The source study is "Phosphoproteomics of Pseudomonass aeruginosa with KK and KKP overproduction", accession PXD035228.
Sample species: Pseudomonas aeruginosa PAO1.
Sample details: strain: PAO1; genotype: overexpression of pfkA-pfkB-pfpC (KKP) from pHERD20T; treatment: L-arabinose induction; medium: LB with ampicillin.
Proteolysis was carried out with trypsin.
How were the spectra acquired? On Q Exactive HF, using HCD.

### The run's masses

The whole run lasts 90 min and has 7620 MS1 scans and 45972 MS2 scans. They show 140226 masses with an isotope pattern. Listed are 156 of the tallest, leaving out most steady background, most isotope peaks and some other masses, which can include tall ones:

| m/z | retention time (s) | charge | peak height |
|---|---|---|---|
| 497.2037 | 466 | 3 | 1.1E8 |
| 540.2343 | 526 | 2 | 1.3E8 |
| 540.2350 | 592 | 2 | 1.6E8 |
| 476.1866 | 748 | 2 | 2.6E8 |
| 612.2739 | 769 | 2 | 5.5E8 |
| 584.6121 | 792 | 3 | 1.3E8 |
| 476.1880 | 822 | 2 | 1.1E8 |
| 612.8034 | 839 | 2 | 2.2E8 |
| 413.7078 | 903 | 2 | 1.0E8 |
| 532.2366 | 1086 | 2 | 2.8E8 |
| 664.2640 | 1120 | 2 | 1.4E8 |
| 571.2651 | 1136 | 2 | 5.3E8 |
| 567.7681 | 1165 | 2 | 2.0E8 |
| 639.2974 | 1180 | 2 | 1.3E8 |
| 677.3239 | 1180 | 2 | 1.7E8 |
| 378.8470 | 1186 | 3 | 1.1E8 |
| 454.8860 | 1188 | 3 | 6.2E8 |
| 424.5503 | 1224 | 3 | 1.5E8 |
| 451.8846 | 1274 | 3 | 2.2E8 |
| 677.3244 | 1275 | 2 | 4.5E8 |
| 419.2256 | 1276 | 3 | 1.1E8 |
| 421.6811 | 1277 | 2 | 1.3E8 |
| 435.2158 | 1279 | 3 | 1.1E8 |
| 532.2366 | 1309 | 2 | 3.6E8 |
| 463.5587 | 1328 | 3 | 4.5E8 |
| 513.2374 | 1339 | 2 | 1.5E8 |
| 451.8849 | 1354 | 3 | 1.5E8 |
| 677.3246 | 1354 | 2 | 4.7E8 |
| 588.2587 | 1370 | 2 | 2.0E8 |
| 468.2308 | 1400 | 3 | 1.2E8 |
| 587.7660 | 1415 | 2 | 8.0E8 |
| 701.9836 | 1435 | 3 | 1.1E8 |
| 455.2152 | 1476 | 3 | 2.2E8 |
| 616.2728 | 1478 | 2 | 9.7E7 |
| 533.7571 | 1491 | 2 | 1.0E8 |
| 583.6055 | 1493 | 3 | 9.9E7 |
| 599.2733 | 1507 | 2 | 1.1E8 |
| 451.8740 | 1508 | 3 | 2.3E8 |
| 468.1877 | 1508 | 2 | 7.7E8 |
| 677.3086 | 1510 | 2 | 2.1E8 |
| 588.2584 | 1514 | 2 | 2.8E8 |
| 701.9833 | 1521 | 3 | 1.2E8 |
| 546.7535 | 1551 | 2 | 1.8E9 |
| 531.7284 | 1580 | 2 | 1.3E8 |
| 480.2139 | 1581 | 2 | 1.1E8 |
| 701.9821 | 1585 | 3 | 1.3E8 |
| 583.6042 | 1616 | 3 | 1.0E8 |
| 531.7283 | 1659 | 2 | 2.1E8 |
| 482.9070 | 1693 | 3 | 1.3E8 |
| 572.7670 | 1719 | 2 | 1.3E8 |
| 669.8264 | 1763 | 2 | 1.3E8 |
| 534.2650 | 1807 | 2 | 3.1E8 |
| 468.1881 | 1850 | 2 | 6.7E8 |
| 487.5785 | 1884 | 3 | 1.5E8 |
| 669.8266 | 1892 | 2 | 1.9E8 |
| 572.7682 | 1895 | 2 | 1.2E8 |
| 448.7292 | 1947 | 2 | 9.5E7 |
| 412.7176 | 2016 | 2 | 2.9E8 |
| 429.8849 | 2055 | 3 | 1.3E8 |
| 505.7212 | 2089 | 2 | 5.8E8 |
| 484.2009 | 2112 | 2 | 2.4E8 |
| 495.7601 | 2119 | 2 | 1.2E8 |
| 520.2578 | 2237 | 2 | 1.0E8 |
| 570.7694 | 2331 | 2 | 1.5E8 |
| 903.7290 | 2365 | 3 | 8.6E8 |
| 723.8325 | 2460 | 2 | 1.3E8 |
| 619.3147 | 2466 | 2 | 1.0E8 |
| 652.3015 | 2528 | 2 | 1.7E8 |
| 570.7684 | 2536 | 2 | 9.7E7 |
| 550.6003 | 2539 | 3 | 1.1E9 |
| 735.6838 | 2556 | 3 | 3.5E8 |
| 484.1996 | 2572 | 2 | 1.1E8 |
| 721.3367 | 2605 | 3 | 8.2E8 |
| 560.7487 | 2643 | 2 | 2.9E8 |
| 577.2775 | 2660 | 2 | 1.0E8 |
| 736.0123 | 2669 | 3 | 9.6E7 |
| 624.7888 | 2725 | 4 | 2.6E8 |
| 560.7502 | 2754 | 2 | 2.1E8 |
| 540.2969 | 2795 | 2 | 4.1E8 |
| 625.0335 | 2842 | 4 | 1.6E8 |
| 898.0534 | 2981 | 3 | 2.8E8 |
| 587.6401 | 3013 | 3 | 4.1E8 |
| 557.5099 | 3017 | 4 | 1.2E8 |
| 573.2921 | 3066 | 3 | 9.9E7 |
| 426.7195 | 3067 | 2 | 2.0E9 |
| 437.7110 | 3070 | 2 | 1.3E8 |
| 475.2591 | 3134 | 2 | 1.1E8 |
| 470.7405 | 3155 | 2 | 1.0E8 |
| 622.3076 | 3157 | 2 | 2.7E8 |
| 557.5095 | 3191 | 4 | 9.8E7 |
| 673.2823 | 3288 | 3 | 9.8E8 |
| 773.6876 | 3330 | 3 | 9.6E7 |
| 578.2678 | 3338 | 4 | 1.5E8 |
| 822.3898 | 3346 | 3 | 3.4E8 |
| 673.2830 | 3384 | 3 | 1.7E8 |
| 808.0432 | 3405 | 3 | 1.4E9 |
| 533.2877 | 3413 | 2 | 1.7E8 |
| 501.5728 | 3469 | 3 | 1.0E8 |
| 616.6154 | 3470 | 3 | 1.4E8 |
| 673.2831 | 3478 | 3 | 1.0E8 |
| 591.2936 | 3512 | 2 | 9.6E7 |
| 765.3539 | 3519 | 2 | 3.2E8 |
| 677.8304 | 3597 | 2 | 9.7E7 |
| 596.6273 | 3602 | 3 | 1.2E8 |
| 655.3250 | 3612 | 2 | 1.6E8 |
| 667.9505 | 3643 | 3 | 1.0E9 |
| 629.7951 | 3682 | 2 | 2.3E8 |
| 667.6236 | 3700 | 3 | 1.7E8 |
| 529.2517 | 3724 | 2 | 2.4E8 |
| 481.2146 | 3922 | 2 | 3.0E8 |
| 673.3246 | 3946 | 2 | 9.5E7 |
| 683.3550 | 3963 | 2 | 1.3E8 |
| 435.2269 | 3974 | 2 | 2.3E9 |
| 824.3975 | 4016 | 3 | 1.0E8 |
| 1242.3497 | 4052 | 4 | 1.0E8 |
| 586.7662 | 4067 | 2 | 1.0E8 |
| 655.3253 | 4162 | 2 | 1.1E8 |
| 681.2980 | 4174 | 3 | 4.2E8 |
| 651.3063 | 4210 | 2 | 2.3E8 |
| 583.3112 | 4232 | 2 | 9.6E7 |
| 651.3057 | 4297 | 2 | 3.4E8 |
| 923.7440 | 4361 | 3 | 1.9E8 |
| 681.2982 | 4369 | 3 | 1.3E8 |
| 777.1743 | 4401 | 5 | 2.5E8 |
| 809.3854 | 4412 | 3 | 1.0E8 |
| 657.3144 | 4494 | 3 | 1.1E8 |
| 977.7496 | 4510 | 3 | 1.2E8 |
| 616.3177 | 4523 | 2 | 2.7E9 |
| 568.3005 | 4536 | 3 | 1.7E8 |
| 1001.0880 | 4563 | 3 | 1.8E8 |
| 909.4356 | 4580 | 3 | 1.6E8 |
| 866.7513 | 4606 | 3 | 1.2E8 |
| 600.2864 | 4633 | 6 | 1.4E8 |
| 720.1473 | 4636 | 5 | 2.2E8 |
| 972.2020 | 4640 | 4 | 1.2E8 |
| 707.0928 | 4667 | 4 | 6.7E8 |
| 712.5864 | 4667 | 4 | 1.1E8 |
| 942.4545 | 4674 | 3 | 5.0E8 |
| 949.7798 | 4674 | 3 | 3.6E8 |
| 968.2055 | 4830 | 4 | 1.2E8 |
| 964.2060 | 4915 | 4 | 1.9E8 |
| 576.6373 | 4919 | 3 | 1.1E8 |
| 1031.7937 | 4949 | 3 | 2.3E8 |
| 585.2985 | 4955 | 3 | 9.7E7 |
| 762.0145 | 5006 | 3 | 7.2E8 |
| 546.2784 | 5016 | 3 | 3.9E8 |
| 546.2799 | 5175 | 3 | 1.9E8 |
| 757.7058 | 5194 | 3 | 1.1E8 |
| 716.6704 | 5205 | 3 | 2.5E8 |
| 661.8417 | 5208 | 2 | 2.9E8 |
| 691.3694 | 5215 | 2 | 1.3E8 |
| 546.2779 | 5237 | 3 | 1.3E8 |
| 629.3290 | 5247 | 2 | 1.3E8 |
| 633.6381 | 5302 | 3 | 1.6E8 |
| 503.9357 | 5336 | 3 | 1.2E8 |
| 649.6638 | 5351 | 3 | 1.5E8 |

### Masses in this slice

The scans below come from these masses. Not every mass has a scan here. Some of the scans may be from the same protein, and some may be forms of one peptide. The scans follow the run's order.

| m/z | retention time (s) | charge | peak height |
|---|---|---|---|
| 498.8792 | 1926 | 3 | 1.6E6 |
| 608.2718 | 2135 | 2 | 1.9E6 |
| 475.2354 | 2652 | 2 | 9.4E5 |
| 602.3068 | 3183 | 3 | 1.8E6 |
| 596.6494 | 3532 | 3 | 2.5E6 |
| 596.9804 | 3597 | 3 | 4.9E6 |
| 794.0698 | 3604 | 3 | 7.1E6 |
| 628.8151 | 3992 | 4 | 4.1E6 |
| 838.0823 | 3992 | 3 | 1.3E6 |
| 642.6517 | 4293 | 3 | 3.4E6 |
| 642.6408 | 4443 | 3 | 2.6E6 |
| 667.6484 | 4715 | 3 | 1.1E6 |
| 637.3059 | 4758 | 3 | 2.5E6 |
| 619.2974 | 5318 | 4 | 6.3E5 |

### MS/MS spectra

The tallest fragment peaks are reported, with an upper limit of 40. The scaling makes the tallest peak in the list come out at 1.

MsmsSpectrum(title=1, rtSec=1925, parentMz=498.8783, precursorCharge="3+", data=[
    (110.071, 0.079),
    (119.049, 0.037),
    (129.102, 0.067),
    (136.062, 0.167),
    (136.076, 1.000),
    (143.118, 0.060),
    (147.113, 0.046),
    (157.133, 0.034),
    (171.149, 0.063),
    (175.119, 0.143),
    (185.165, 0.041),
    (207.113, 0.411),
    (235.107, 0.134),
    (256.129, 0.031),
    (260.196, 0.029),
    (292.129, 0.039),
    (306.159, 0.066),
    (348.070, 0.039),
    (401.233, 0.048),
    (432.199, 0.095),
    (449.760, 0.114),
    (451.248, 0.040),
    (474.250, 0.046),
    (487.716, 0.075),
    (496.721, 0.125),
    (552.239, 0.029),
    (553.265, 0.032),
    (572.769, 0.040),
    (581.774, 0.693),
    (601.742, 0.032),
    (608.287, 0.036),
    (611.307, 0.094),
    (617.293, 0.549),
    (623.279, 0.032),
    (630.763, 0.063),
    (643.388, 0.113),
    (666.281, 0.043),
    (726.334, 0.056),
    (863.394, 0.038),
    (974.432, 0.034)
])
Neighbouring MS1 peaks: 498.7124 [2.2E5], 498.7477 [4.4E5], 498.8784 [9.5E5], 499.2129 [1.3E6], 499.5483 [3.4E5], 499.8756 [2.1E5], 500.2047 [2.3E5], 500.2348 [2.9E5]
Annotated peaks: {"y1 +R": 175.119, "y2 +M": 306.159, "y10^2": 630.763, "y11^2 +A": 666.281, "b2 +YA": 235.107, "b3 +G": 292.129, "y4-98": 474.250, "y5-98": 611.307, "y6-98": 726.334, "y7-98": 863.394, "y7-98^2": 432.199, "y8-98^2": 496.721, "y9-98^2": 553.265, "y10-98^2": 581.774, "y11-98^2": 617.293, "a2": 207.113, "imm(H)": 110.071, "imm(Y)": 136.076}
Best candidate: YAGIEHDHVS[+79.9663]MR
Match confidence: confident, 99%
From: Protein phosphatase CheZ (cheZ, Q51434)

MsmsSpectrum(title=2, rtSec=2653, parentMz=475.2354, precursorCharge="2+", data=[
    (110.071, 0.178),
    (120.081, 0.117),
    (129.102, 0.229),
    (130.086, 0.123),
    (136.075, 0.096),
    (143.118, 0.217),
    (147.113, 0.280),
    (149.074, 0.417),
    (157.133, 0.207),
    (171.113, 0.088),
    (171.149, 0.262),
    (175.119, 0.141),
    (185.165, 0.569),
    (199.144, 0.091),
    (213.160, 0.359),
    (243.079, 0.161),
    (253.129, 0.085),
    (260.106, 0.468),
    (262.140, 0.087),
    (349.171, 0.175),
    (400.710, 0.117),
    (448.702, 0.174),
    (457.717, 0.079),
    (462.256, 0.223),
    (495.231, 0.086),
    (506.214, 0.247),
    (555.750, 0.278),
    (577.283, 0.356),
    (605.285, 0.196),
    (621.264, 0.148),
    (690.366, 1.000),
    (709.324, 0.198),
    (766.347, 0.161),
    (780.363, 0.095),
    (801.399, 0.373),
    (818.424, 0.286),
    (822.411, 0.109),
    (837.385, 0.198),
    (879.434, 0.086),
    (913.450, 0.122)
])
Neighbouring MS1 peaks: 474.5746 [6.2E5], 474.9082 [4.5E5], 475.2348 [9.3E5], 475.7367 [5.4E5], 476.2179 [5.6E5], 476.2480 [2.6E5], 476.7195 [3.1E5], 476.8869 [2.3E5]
Annotated peaks: {"y1 +K": 147.113, "y2 +D": 262.140, "y3 +S": 349.171, "y4 +L": 462.256, "y5 +D": 577.283, "y6 +I": 690.366, "y7 +Q": 818.424, "b2 +MQ": 260.106, "y1-18": 129.102, "y1-17": 130.086, "y7-17": 801.399, "y7-18^2": 400.710, "b2-17": 243.079}
Best candidate: MQIDLSDK
Match confidence: confident, 99%
From: Probable short-chain dehydrogenase (PA1344, Q9I400)

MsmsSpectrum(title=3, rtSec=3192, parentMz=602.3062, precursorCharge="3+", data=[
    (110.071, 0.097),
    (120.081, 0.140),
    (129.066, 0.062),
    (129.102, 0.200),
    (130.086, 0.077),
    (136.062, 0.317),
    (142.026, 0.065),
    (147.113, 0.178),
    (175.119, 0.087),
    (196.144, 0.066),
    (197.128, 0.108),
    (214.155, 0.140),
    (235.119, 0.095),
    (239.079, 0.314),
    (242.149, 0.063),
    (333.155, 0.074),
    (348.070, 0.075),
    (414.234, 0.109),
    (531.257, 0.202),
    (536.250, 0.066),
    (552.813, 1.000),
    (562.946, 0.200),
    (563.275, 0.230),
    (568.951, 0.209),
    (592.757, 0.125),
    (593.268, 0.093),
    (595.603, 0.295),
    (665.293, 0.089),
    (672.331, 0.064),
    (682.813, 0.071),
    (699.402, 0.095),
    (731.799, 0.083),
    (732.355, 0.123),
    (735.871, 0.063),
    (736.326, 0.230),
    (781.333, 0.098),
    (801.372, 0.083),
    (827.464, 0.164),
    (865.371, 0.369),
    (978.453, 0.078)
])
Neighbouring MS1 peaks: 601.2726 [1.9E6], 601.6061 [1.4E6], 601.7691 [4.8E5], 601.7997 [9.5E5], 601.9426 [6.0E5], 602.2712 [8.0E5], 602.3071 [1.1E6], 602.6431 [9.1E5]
Annotated peaks: {"y1 +K": 147.113, "y4 +QM[+15.9949]N": 536.250, "y5 +E": 665.293, "y6 +A": 736.326, "y7 +E": 865.371, "y8 +I": 978.453, "b6": 699.402, "b7 +Q": 827.464, "b7^2": 414.234, "y1-18": 129.102, "y1-17": 130.086, "y6-64": 672.331, "y7-64": 801.372}
Best candidate: TN[+0.9840]KIIQQIEAEQM[+15.9949]NK
Match confidence: fairly confident, 90%
From: Large ribosomal subunit protein bL19 (rplS, Q9HXQ2)

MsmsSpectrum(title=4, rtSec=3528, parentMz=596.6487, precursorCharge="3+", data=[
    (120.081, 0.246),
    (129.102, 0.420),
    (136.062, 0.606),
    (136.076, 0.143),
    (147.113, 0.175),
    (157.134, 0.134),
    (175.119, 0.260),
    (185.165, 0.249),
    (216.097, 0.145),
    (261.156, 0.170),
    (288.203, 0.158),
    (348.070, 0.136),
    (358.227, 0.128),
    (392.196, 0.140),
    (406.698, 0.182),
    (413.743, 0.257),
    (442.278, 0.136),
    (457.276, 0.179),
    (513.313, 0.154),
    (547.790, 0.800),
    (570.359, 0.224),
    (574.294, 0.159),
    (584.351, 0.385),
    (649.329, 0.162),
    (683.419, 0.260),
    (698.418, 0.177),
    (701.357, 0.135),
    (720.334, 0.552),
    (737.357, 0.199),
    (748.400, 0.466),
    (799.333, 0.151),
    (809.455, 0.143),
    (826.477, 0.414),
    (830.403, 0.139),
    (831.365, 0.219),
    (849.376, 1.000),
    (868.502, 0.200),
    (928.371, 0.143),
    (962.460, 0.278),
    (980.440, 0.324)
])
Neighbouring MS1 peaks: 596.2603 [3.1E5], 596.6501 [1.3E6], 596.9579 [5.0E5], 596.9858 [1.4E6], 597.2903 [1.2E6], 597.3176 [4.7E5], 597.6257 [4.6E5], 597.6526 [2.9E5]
Annotated peaks: {"y1 +K": 147.113, "y2 +N": 261.156, "y3 +M": 392.196, "y6 +AEQ": 720.334, "y7 +E": 849.376, "y8 +I": 962.460, "b2 +TN": 216.097, "b4 +KI": 457.276, "b5 +I": 570.359, "b6 +Q": 698.418, "b7 +Q": 826.477, "b7^2": 413.743, "y1-18": 129.102, "y7-18": 831.365, "b7-17": 809.455}
Best candidate: TNKIIQQIEAEQMNK
Match confidence: confident, 99%
From: Large ribosomal subunit protein bL19 (rplS, Q9HXQ2)

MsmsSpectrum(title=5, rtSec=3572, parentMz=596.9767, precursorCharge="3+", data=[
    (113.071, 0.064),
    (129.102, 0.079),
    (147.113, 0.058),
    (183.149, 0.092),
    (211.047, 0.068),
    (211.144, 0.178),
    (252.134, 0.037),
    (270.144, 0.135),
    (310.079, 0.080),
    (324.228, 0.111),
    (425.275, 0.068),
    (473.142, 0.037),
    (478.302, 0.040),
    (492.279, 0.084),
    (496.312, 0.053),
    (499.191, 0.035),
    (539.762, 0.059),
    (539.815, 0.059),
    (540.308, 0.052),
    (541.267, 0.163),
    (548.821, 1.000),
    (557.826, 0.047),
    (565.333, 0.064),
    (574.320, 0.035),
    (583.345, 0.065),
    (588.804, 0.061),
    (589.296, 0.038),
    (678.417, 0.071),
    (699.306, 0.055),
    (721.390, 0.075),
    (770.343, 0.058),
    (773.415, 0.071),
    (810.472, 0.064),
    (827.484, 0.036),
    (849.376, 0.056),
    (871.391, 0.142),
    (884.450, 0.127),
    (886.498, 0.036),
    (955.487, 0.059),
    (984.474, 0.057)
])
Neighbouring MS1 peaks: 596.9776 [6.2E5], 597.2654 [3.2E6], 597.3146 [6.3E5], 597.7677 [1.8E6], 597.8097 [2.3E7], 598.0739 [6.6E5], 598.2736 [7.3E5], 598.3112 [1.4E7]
Annotated peaks: {"y1 +K": 147.113, "y7": 849.376, "y1-18": 129.102}
Best candidate: TN[+0.9840]KIIQQIEAEQMNK
Match confidence: doubtful, 25%
Alternative assignments: TNKIIQQIEAEQMNK with an M+1 precursor (doubtful, 15%); something unlisted (tentative, 60%)
From: Large ribosomal subunit protein bL19 (rplS, Q9HXQ2), if the peptide is right

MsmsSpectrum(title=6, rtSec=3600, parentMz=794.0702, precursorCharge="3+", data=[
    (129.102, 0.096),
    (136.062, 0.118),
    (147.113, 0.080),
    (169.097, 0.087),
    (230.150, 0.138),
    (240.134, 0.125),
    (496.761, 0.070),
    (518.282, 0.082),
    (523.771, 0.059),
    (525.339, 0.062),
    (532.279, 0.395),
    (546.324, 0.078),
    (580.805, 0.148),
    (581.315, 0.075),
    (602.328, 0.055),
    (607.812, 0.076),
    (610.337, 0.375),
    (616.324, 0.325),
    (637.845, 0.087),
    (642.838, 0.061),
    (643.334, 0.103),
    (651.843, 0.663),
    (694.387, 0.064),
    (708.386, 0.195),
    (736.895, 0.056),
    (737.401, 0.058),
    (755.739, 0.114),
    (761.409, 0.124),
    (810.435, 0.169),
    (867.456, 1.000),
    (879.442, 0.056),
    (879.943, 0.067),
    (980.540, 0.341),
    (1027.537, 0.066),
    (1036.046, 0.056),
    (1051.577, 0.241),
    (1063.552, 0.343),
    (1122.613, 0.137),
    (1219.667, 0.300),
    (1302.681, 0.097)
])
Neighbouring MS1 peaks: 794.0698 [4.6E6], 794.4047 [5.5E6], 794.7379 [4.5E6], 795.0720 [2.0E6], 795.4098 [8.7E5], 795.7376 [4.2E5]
Annotated peaks: {"y1 +K": 147.113, "y5": 546.324, "y7 +TY": 810.435, "y8 +G": 867.456, "y9 +I": 980.540, "y10 +A": 1051.577, "y11 +A": 1122.613, "y12 +P": 1219.667, "y12^2": 610.337, "y17^2": 879.442, "b2 +TK": 230.150, "y1-18": 129.102, "b5-98": 525.339, "b9-98^2": 496.761, "b10-98": 1063.552, "b10-98^2": 532.279, "b11-98^2": 580.805, "b12-98^2": 616.324, "b13-98": 1302.681, "b13-98^2": 651.843, "b14-98^2": 708.386, "b15-98^2": 736.895, "prec-98^3": 761.409, "int(AP)": 169.097, "int(APA)": 240.134, "b15-98^2 isotope": 737.401, "y17^2 isotope": 879.943}
Best candidate: TKT[+79.9663]VIHTDNAPAAIGTYSQAIK
Match confidence: leaning, 75%
Alternative assignments: T[+79.9663]KTVIHTDNAPAAIGTYSQAIK (doubtful, 20%)
From: RidA family protein (PA5339, Q9HTL9)

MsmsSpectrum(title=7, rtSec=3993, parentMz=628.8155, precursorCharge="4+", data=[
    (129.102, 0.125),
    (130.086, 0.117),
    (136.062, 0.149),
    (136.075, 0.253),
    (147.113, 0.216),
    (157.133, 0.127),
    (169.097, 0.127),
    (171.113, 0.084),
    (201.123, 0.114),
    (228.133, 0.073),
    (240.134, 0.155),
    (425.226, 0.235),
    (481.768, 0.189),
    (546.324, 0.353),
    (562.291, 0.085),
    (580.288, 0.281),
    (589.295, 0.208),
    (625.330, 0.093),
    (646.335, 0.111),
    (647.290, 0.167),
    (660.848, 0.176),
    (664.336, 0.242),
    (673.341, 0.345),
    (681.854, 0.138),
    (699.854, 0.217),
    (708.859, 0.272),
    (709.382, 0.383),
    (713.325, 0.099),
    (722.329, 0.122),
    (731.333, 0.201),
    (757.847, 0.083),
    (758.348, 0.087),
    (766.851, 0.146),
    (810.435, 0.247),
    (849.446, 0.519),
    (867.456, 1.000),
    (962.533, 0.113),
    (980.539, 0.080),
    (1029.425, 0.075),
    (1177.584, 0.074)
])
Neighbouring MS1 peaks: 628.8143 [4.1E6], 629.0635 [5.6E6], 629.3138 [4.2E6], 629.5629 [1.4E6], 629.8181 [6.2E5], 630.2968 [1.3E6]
Annotated peaks: {"y1 +K": 147.113, "y5": 546.324, "y6 +Y": 709.382, "y7 +T": 810.435, "y8 +G": 867.456, "y9 +I": 980.539, "y1-18": 129.102, "y1-17": 130.086, "y8-18": 849.446, "y8-18^2": 425.226, "y9-18": 962.533, "y9-18^2": 481.768, "int(AP)": 169.097, "int(IG)": 171.113, "int(APA)": 240.134, "imm(Y)": 136.075}
Best candidate: MTKT[+79.9663]VIHTDNAPAAIGTYSQAIK with an M+1 precursor
Match confidence: doubtful, 30%
Alternative assignments: MTKTVIHT[+79.9663]DNAPAAIGTYSQAIK with an M+1 precursor (doubtful, 25%); MT[+79.9663]KTVIHTDNAPAAIGTYSQAIK with an M+1 precursor (doubtful, 25%); MT[+79.9663]KTVIHTDN[+0.9840]APAAIGTYSQAIK (doubtful, 10%)
From: RidA family protein (PA5339, Q9HTL9)

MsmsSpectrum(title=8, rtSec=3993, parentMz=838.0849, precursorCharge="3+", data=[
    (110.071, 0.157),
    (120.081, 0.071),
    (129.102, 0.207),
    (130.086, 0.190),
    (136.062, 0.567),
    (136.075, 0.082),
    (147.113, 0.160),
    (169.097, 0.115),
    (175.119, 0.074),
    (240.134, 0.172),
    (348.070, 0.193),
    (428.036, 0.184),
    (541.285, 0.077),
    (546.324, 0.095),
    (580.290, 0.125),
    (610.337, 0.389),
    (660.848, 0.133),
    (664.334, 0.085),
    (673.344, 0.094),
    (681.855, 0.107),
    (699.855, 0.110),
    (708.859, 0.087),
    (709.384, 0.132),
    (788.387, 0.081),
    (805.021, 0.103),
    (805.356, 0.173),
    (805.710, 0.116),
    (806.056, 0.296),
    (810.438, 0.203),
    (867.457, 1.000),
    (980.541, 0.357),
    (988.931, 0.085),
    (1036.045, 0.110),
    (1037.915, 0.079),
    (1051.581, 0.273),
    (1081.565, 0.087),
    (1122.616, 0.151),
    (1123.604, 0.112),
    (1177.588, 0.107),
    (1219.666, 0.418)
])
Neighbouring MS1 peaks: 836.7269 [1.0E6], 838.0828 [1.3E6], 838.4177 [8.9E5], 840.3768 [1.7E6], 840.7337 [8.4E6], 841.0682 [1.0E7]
Annotated peaks: {"y1 +K": 147.113, "y5": 546.324, "y6 +Y": 709.384, "y7 +T": 810.438, "y8 +G": 867.457, "y9 +I": 980.541, "y10 +A": 1051.581, "y11 +A": 1122.616, "y12 +P": 1219.666, "y12^2": 610.337, "y20^2": 1036.045, "y1-18": 129.102, "y1-17": 130.086, "int(AP)": 169.097, "int(APA)": 240.134, "imm(H)": 110.071, "imm(Y)": 136.075}
Best candidate: MT[+79.9663]KTVIHTDNAPAAIGTYSQAIK with an M+1 precursor
Match confidence: leaning, 70%
Alternative assignments: MTKT[+79.9663]VIHTDNAPAAIGTYSQAIK with an M+1 precursor (doubtful, 10%); MTKTVIHT[+79.9663]DNAPAAIGTYSQAIK with an M+1 precursor (doubtful, 5%)
From: RidA family protein (PA5339, Q9HTL9)

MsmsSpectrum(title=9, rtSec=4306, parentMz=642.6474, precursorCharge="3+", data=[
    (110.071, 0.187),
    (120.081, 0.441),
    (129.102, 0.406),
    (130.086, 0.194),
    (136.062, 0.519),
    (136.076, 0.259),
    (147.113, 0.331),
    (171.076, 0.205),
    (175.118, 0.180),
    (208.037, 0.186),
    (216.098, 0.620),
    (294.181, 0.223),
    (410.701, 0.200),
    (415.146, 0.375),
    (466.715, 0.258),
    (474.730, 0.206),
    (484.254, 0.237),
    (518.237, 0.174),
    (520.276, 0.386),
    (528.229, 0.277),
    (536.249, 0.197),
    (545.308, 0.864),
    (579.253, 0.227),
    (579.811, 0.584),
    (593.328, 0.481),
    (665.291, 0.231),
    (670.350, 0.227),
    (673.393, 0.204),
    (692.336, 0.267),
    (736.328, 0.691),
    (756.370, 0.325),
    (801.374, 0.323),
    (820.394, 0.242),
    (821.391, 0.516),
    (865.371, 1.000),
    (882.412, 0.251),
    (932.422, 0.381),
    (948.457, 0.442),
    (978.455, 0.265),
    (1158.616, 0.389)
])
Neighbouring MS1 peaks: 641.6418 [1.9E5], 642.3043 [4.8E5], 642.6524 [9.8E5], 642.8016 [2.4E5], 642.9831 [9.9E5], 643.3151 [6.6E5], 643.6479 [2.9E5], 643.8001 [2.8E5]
Against scan 3, this peptide measures about 121.02 Da heavier. Shared peaks include that scan's y1, y4, y5, y6, y7 and y8.
Annotated peaks: {"y1 +K": 147.113, "y4 +QM[+15.9949]N": 536.249, "y5 +E": 665.291, "y6 +A": 736.328, "y7 +E": 865.371, "y8 +I": 978.455, "b4": 579.253, "b5 +I": 692.336, "b6 +Q": 820.394, "b6^2": 410.701, "b7 +Q": 948.457, "b7^2": 474.730, "y1-18": 129.102, "y1-17": 130.086, "y4-18": 518.237, "y7-64": 801.374}
Best candidate: [+42.0106]-T[+79.9663]NKIIQQIEAEQM[+15.9949]NK
Match confidence: fairly confident, 90%
From: Large ribosomal subunit protein bL19 (rplS, Q9HXQ2)

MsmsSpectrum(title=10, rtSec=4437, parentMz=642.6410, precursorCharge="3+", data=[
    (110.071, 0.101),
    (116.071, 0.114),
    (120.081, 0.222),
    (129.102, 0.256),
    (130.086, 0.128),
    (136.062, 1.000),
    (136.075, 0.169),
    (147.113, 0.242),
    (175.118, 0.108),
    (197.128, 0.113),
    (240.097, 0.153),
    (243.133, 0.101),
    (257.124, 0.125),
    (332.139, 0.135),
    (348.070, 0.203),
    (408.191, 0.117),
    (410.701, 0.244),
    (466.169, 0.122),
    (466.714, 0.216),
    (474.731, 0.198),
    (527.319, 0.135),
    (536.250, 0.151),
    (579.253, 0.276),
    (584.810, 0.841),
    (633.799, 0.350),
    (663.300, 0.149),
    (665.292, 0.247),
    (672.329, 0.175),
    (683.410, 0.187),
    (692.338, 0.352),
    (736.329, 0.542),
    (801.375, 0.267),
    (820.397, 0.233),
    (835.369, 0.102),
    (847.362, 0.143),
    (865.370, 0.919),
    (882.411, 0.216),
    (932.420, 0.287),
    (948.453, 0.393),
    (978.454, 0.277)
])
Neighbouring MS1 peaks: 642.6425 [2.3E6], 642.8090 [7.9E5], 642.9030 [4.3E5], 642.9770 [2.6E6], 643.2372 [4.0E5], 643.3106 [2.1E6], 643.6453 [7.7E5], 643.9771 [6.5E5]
The same precursor as scan 9, but 2 min later. Recurring here: that scan's b7, b7^2, y1, y4, y5, y6, y7 and y8.
Annotated peaks: {"y1 +K": 147.113, "y3 +M[+15.9949]N": 408.191, "y4 +Q": 536.250, "y5 +E": 665.292, "y6 +A": 736.329, "y7 +E": 865.370, "y8 +I": 978.454, "b3 +[+42.0106]-T[+79.9663]NK": 466.169, "b4 +I": 579.253, "b5 +I": 692.338, "b6 +Q": 820.397, "b6^2": 410.701, "b7 +Q": 948.453, "b7^2": 474.731, "y1-18": 129.102, "y1-17": 130.086, "y6-64": 672.329, "y7-64": 801.375, "y7-18": 847.362, "b2-98": 240.097, "int(IE)": 243.133, "int(QQ)": 257.124}
Best candidate: [+42.0106]-T[+79.9663]NKIIQQIEAEQM[+15.9949]NK
Match confidence: confident, 99%
From: Large ribosomal subunit protein bL19 (rplS, Q9HXQ2)

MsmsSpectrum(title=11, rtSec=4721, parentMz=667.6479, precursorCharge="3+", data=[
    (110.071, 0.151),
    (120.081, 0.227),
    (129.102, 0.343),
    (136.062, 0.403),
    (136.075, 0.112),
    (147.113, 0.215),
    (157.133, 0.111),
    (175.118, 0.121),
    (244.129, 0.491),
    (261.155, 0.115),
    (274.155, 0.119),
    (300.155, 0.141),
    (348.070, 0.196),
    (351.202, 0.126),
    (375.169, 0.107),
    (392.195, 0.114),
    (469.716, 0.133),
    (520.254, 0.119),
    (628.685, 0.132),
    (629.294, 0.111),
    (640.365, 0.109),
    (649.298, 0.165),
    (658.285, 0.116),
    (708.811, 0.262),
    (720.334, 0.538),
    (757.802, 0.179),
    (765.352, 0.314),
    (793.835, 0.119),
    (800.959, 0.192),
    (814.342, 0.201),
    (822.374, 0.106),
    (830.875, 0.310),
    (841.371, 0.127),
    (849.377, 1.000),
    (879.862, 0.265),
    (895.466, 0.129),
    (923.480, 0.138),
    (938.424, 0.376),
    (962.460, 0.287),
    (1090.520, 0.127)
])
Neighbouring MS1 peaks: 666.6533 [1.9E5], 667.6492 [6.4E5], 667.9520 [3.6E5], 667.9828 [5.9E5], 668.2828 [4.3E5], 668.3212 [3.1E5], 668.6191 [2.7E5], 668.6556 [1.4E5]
Annotated peaks: {"y1 +K": 147.113, "y2 +N": 261.155, "y3 +M": 392.195, "y4 +Q": 520.254, "y5 +E": 649.298, "y6 +A": 720.334, "y7 +E": 849.377, "y8 +I": 962.460, "y9 +Q": 1090.520, "y1-18": 129.102, "y2-17": 244.129, "y3-17": 375.169}
Best candidate: MT[+79.9663]NKIIQQIEAEQMNK with an M+2 precursor
Match confidence: tentative, 50%
Alternative assignments: MT[+79.9663]N[+0.9840]KIIQQIEAEQMNK with an M+1 precursor (tentative, 40%); MT[+79.9663]NKIIQ[+0.9840]QIEAEQMNK with an M+1 precursor (doubtful, 10%)
From: Large ribosomal subunit protein bL19 (rplS, Q9HXQ2)

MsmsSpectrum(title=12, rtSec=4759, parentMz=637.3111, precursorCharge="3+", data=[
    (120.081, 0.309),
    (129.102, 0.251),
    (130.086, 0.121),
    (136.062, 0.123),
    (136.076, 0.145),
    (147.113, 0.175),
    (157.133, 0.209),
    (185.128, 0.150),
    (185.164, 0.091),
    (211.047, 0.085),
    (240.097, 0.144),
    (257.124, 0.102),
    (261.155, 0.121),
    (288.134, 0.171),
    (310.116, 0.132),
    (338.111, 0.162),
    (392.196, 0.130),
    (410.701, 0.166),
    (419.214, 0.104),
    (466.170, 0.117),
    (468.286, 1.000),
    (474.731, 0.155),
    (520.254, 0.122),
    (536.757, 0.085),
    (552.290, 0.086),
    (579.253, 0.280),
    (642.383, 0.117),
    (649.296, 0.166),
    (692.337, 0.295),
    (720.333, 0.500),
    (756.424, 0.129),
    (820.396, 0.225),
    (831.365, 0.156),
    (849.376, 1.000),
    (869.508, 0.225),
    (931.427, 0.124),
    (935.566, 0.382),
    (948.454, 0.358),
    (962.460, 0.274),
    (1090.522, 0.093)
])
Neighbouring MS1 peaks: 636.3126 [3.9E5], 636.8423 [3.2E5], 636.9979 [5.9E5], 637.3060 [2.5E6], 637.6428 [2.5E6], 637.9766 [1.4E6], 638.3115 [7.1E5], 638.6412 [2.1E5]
Against scan 10, this peptide measures about 15.99 Da lighter. Recurring here: that scan's b3, b4, b5, b6, b6^2, b7, b7^2 and y1. Shifted by that mass: that scan's y3 to 392.196, y4 to 520.254, y5 to 649.296, y6 to 720.333, y7 to 849.376.
Annotated peaks: {"y1 +K": 147.113, "y2 +N": 261.155, "y3 +M": 392.196, "y4 +Q": 520.254, "y5 +E": 649.296, "y6 +A": 720.333, "y7 +E": 849.376, "y8 +I": 962.460, "y9 +Q": 1090.522, "b3 +[+42.0106]-T[+79.9663]NK": 466.170, "b4 +I": 579.253, "b5 +I": 692.337, "b6 +Q": 820.396, "b6^2": 410.701, "b7 +Q": 948.454, "b7^2": 474.731, "y1-18": 129.102, "y1-17": 130.086, "y7-18": 831.365, "y9-18^2": 536.757, "b2-98": 240.097, "b7-17": 931.427, "int(QQ)": 257.124}
Best candidate: [+42.0106]-T[+79.9663]NKIIQQIEAEQMNK
Match confidence: confident, 99%
From: Large ribosomal subunit protein bL19 (rplS, Q9HXQ2)

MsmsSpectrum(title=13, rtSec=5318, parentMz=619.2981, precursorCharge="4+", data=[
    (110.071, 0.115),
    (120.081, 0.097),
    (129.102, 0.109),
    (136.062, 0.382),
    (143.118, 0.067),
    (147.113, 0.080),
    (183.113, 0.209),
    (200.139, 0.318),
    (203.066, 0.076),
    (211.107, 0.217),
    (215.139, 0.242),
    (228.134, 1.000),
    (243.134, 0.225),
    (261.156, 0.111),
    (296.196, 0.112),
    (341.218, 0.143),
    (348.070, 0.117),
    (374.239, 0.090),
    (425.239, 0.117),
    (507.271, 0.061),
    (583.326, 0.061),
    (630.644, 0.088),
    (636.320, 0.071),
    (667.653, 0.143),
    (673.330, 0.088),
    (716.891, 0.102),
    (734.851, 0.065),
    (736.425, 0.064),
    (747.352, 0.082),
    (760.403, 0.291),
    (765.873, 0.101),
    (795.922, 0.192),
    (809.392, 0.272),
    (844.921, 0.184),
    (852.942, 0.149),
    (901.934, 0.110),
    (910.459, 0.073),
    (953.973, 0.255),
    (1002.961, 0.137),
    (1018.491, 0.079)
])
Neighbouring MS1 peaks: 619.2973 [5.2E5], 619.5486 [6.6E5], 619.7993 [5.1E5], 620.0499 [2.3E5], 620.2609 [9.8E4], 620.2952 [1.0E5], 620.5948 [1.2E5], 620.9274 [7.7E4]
Annotated peaks: {"y1 +K": 147.113, "y3 +GG": 261.156, "y4 +L": 374.239, "y14^2": 765.873, "y15^2 +S": 809.392, "y17^2 +NA": 901.934, "y19^2 +SD": 1002.961, "b2 +LN": 228.134, "b3 +L": 341.218, "y1-18": 129.102, "y14-98^2": 716.891, "y15-98^2": 760.403, "y16-98^2": 795.922, "y17-98^2": 852.942, "y18-98^2": 910.459, "y19-98^2": 953.973, "y20-98^2": 1018.491, "b2-17": 211.107, "a2": 200.139, "int(SD)": 203.066, "int(LE-28)": 215.139, "int(LE)": 243.134, "imm(H)": 110.071, "imm(F)": 120.081}
Best candidate: LNLESDNASGDLHAVFS[+79.9663]HLLGGK
Match confidence: fairly confident, 90%
Alternative assignments: LNLESDNAS[+79.9663]GDLHAVFSHLLGGK (doubtful, 5%)
From: Probable transcriptional regulator (PA1520, Q9I3J3)

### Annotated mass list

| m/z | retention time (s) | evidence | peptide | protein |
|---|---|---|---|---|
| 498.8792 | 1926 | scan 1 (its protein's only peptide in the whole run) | YAGIEHDHVS[+79.9663]MR | cheZ (rests on one peptide) |
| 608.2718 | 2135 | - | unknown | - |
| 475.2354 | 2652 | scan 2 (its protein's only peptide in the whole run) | MQIDLSDK | Probable short-chain dehydrogenase (Q9I400) (rests on one peptide) |
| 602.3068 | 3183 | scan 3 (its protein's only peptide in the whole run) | TN[+0.9840]KIIQQIEAEQM[+15.9949]NK | rplS (rests on one peptide) |
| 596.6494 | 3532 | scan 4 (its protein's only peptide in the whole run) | TNKIIQQIEAEQMNK | rplS (rests on one peptide) |
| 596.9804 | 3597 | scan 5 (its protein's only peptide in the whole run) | TN[+0.9840]KIIQQIEAEQMNK (only a guess) | rplS, if the peptide is right (rests on one peptide) |
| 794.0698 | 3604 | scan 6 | TKT[+79.9663]VIHTDNAPAAIGTYSQAIK (site uncertain) | RidA family protein (Q9HTL9) |
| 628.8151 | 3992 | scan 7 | MTKT[+79.9663]VIHTDNAPAAIGTYSQAIK with an M+1 precursor (modification uncertain) | RidA family protein (Q9HTL9) |
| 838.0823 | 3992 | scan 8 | MT[+79.9663]KTVIHTDNAPAAIGTYSQAIK with an M+1 precursor (site uncertain) | RidA family protein (Q9HTL9) |
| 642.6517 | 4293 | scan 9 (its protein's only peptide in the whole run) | [+42.0106]-T[+79.9663]NKIIQQIEAEQM[+15.9949]NK | rplS (rests on one peptide) |
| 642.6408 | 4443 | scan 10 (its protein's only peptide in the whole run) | [+42.0106]-T[+79.9663]NKIIQQIEAEQM[+15.9949]NK | rplS (rests on one peptide) |
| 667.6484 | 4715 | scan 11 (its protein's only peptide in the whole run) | MT[+79.9663]NKIIQQIEAEQMNK with an M+2 precursor (uncertain) | rplS (rests on one peptide) |
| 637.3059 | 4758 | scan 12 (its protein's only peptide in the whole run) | [+42.0106]-T[+79.9663]NKIIQQIEAEQMNK | rplS (rests on one peptide) |
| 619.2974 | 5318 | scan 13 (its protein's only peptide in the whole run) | LNLESDNASGDLHAVFS[+79.9663]HLLGGK (site uncertain) | Probable transcriptional regulator (Q9I3J3) (rests on one peptide) |

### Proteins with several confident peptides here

- Scans 3, 4, 9, 10, 11 and 12: 2 peptides of Large ribosomal subunit protein bL19 (rplS, Q9HXQ2). These scans cover residues 1-16 of its 116 residues. Scan 5 may belong here too.
- Scans 6, 7 and 8: 2 peptides of RidA family protein (PA5339, Q9HTL9). These scans cover residues 1-23 of its 126 residues.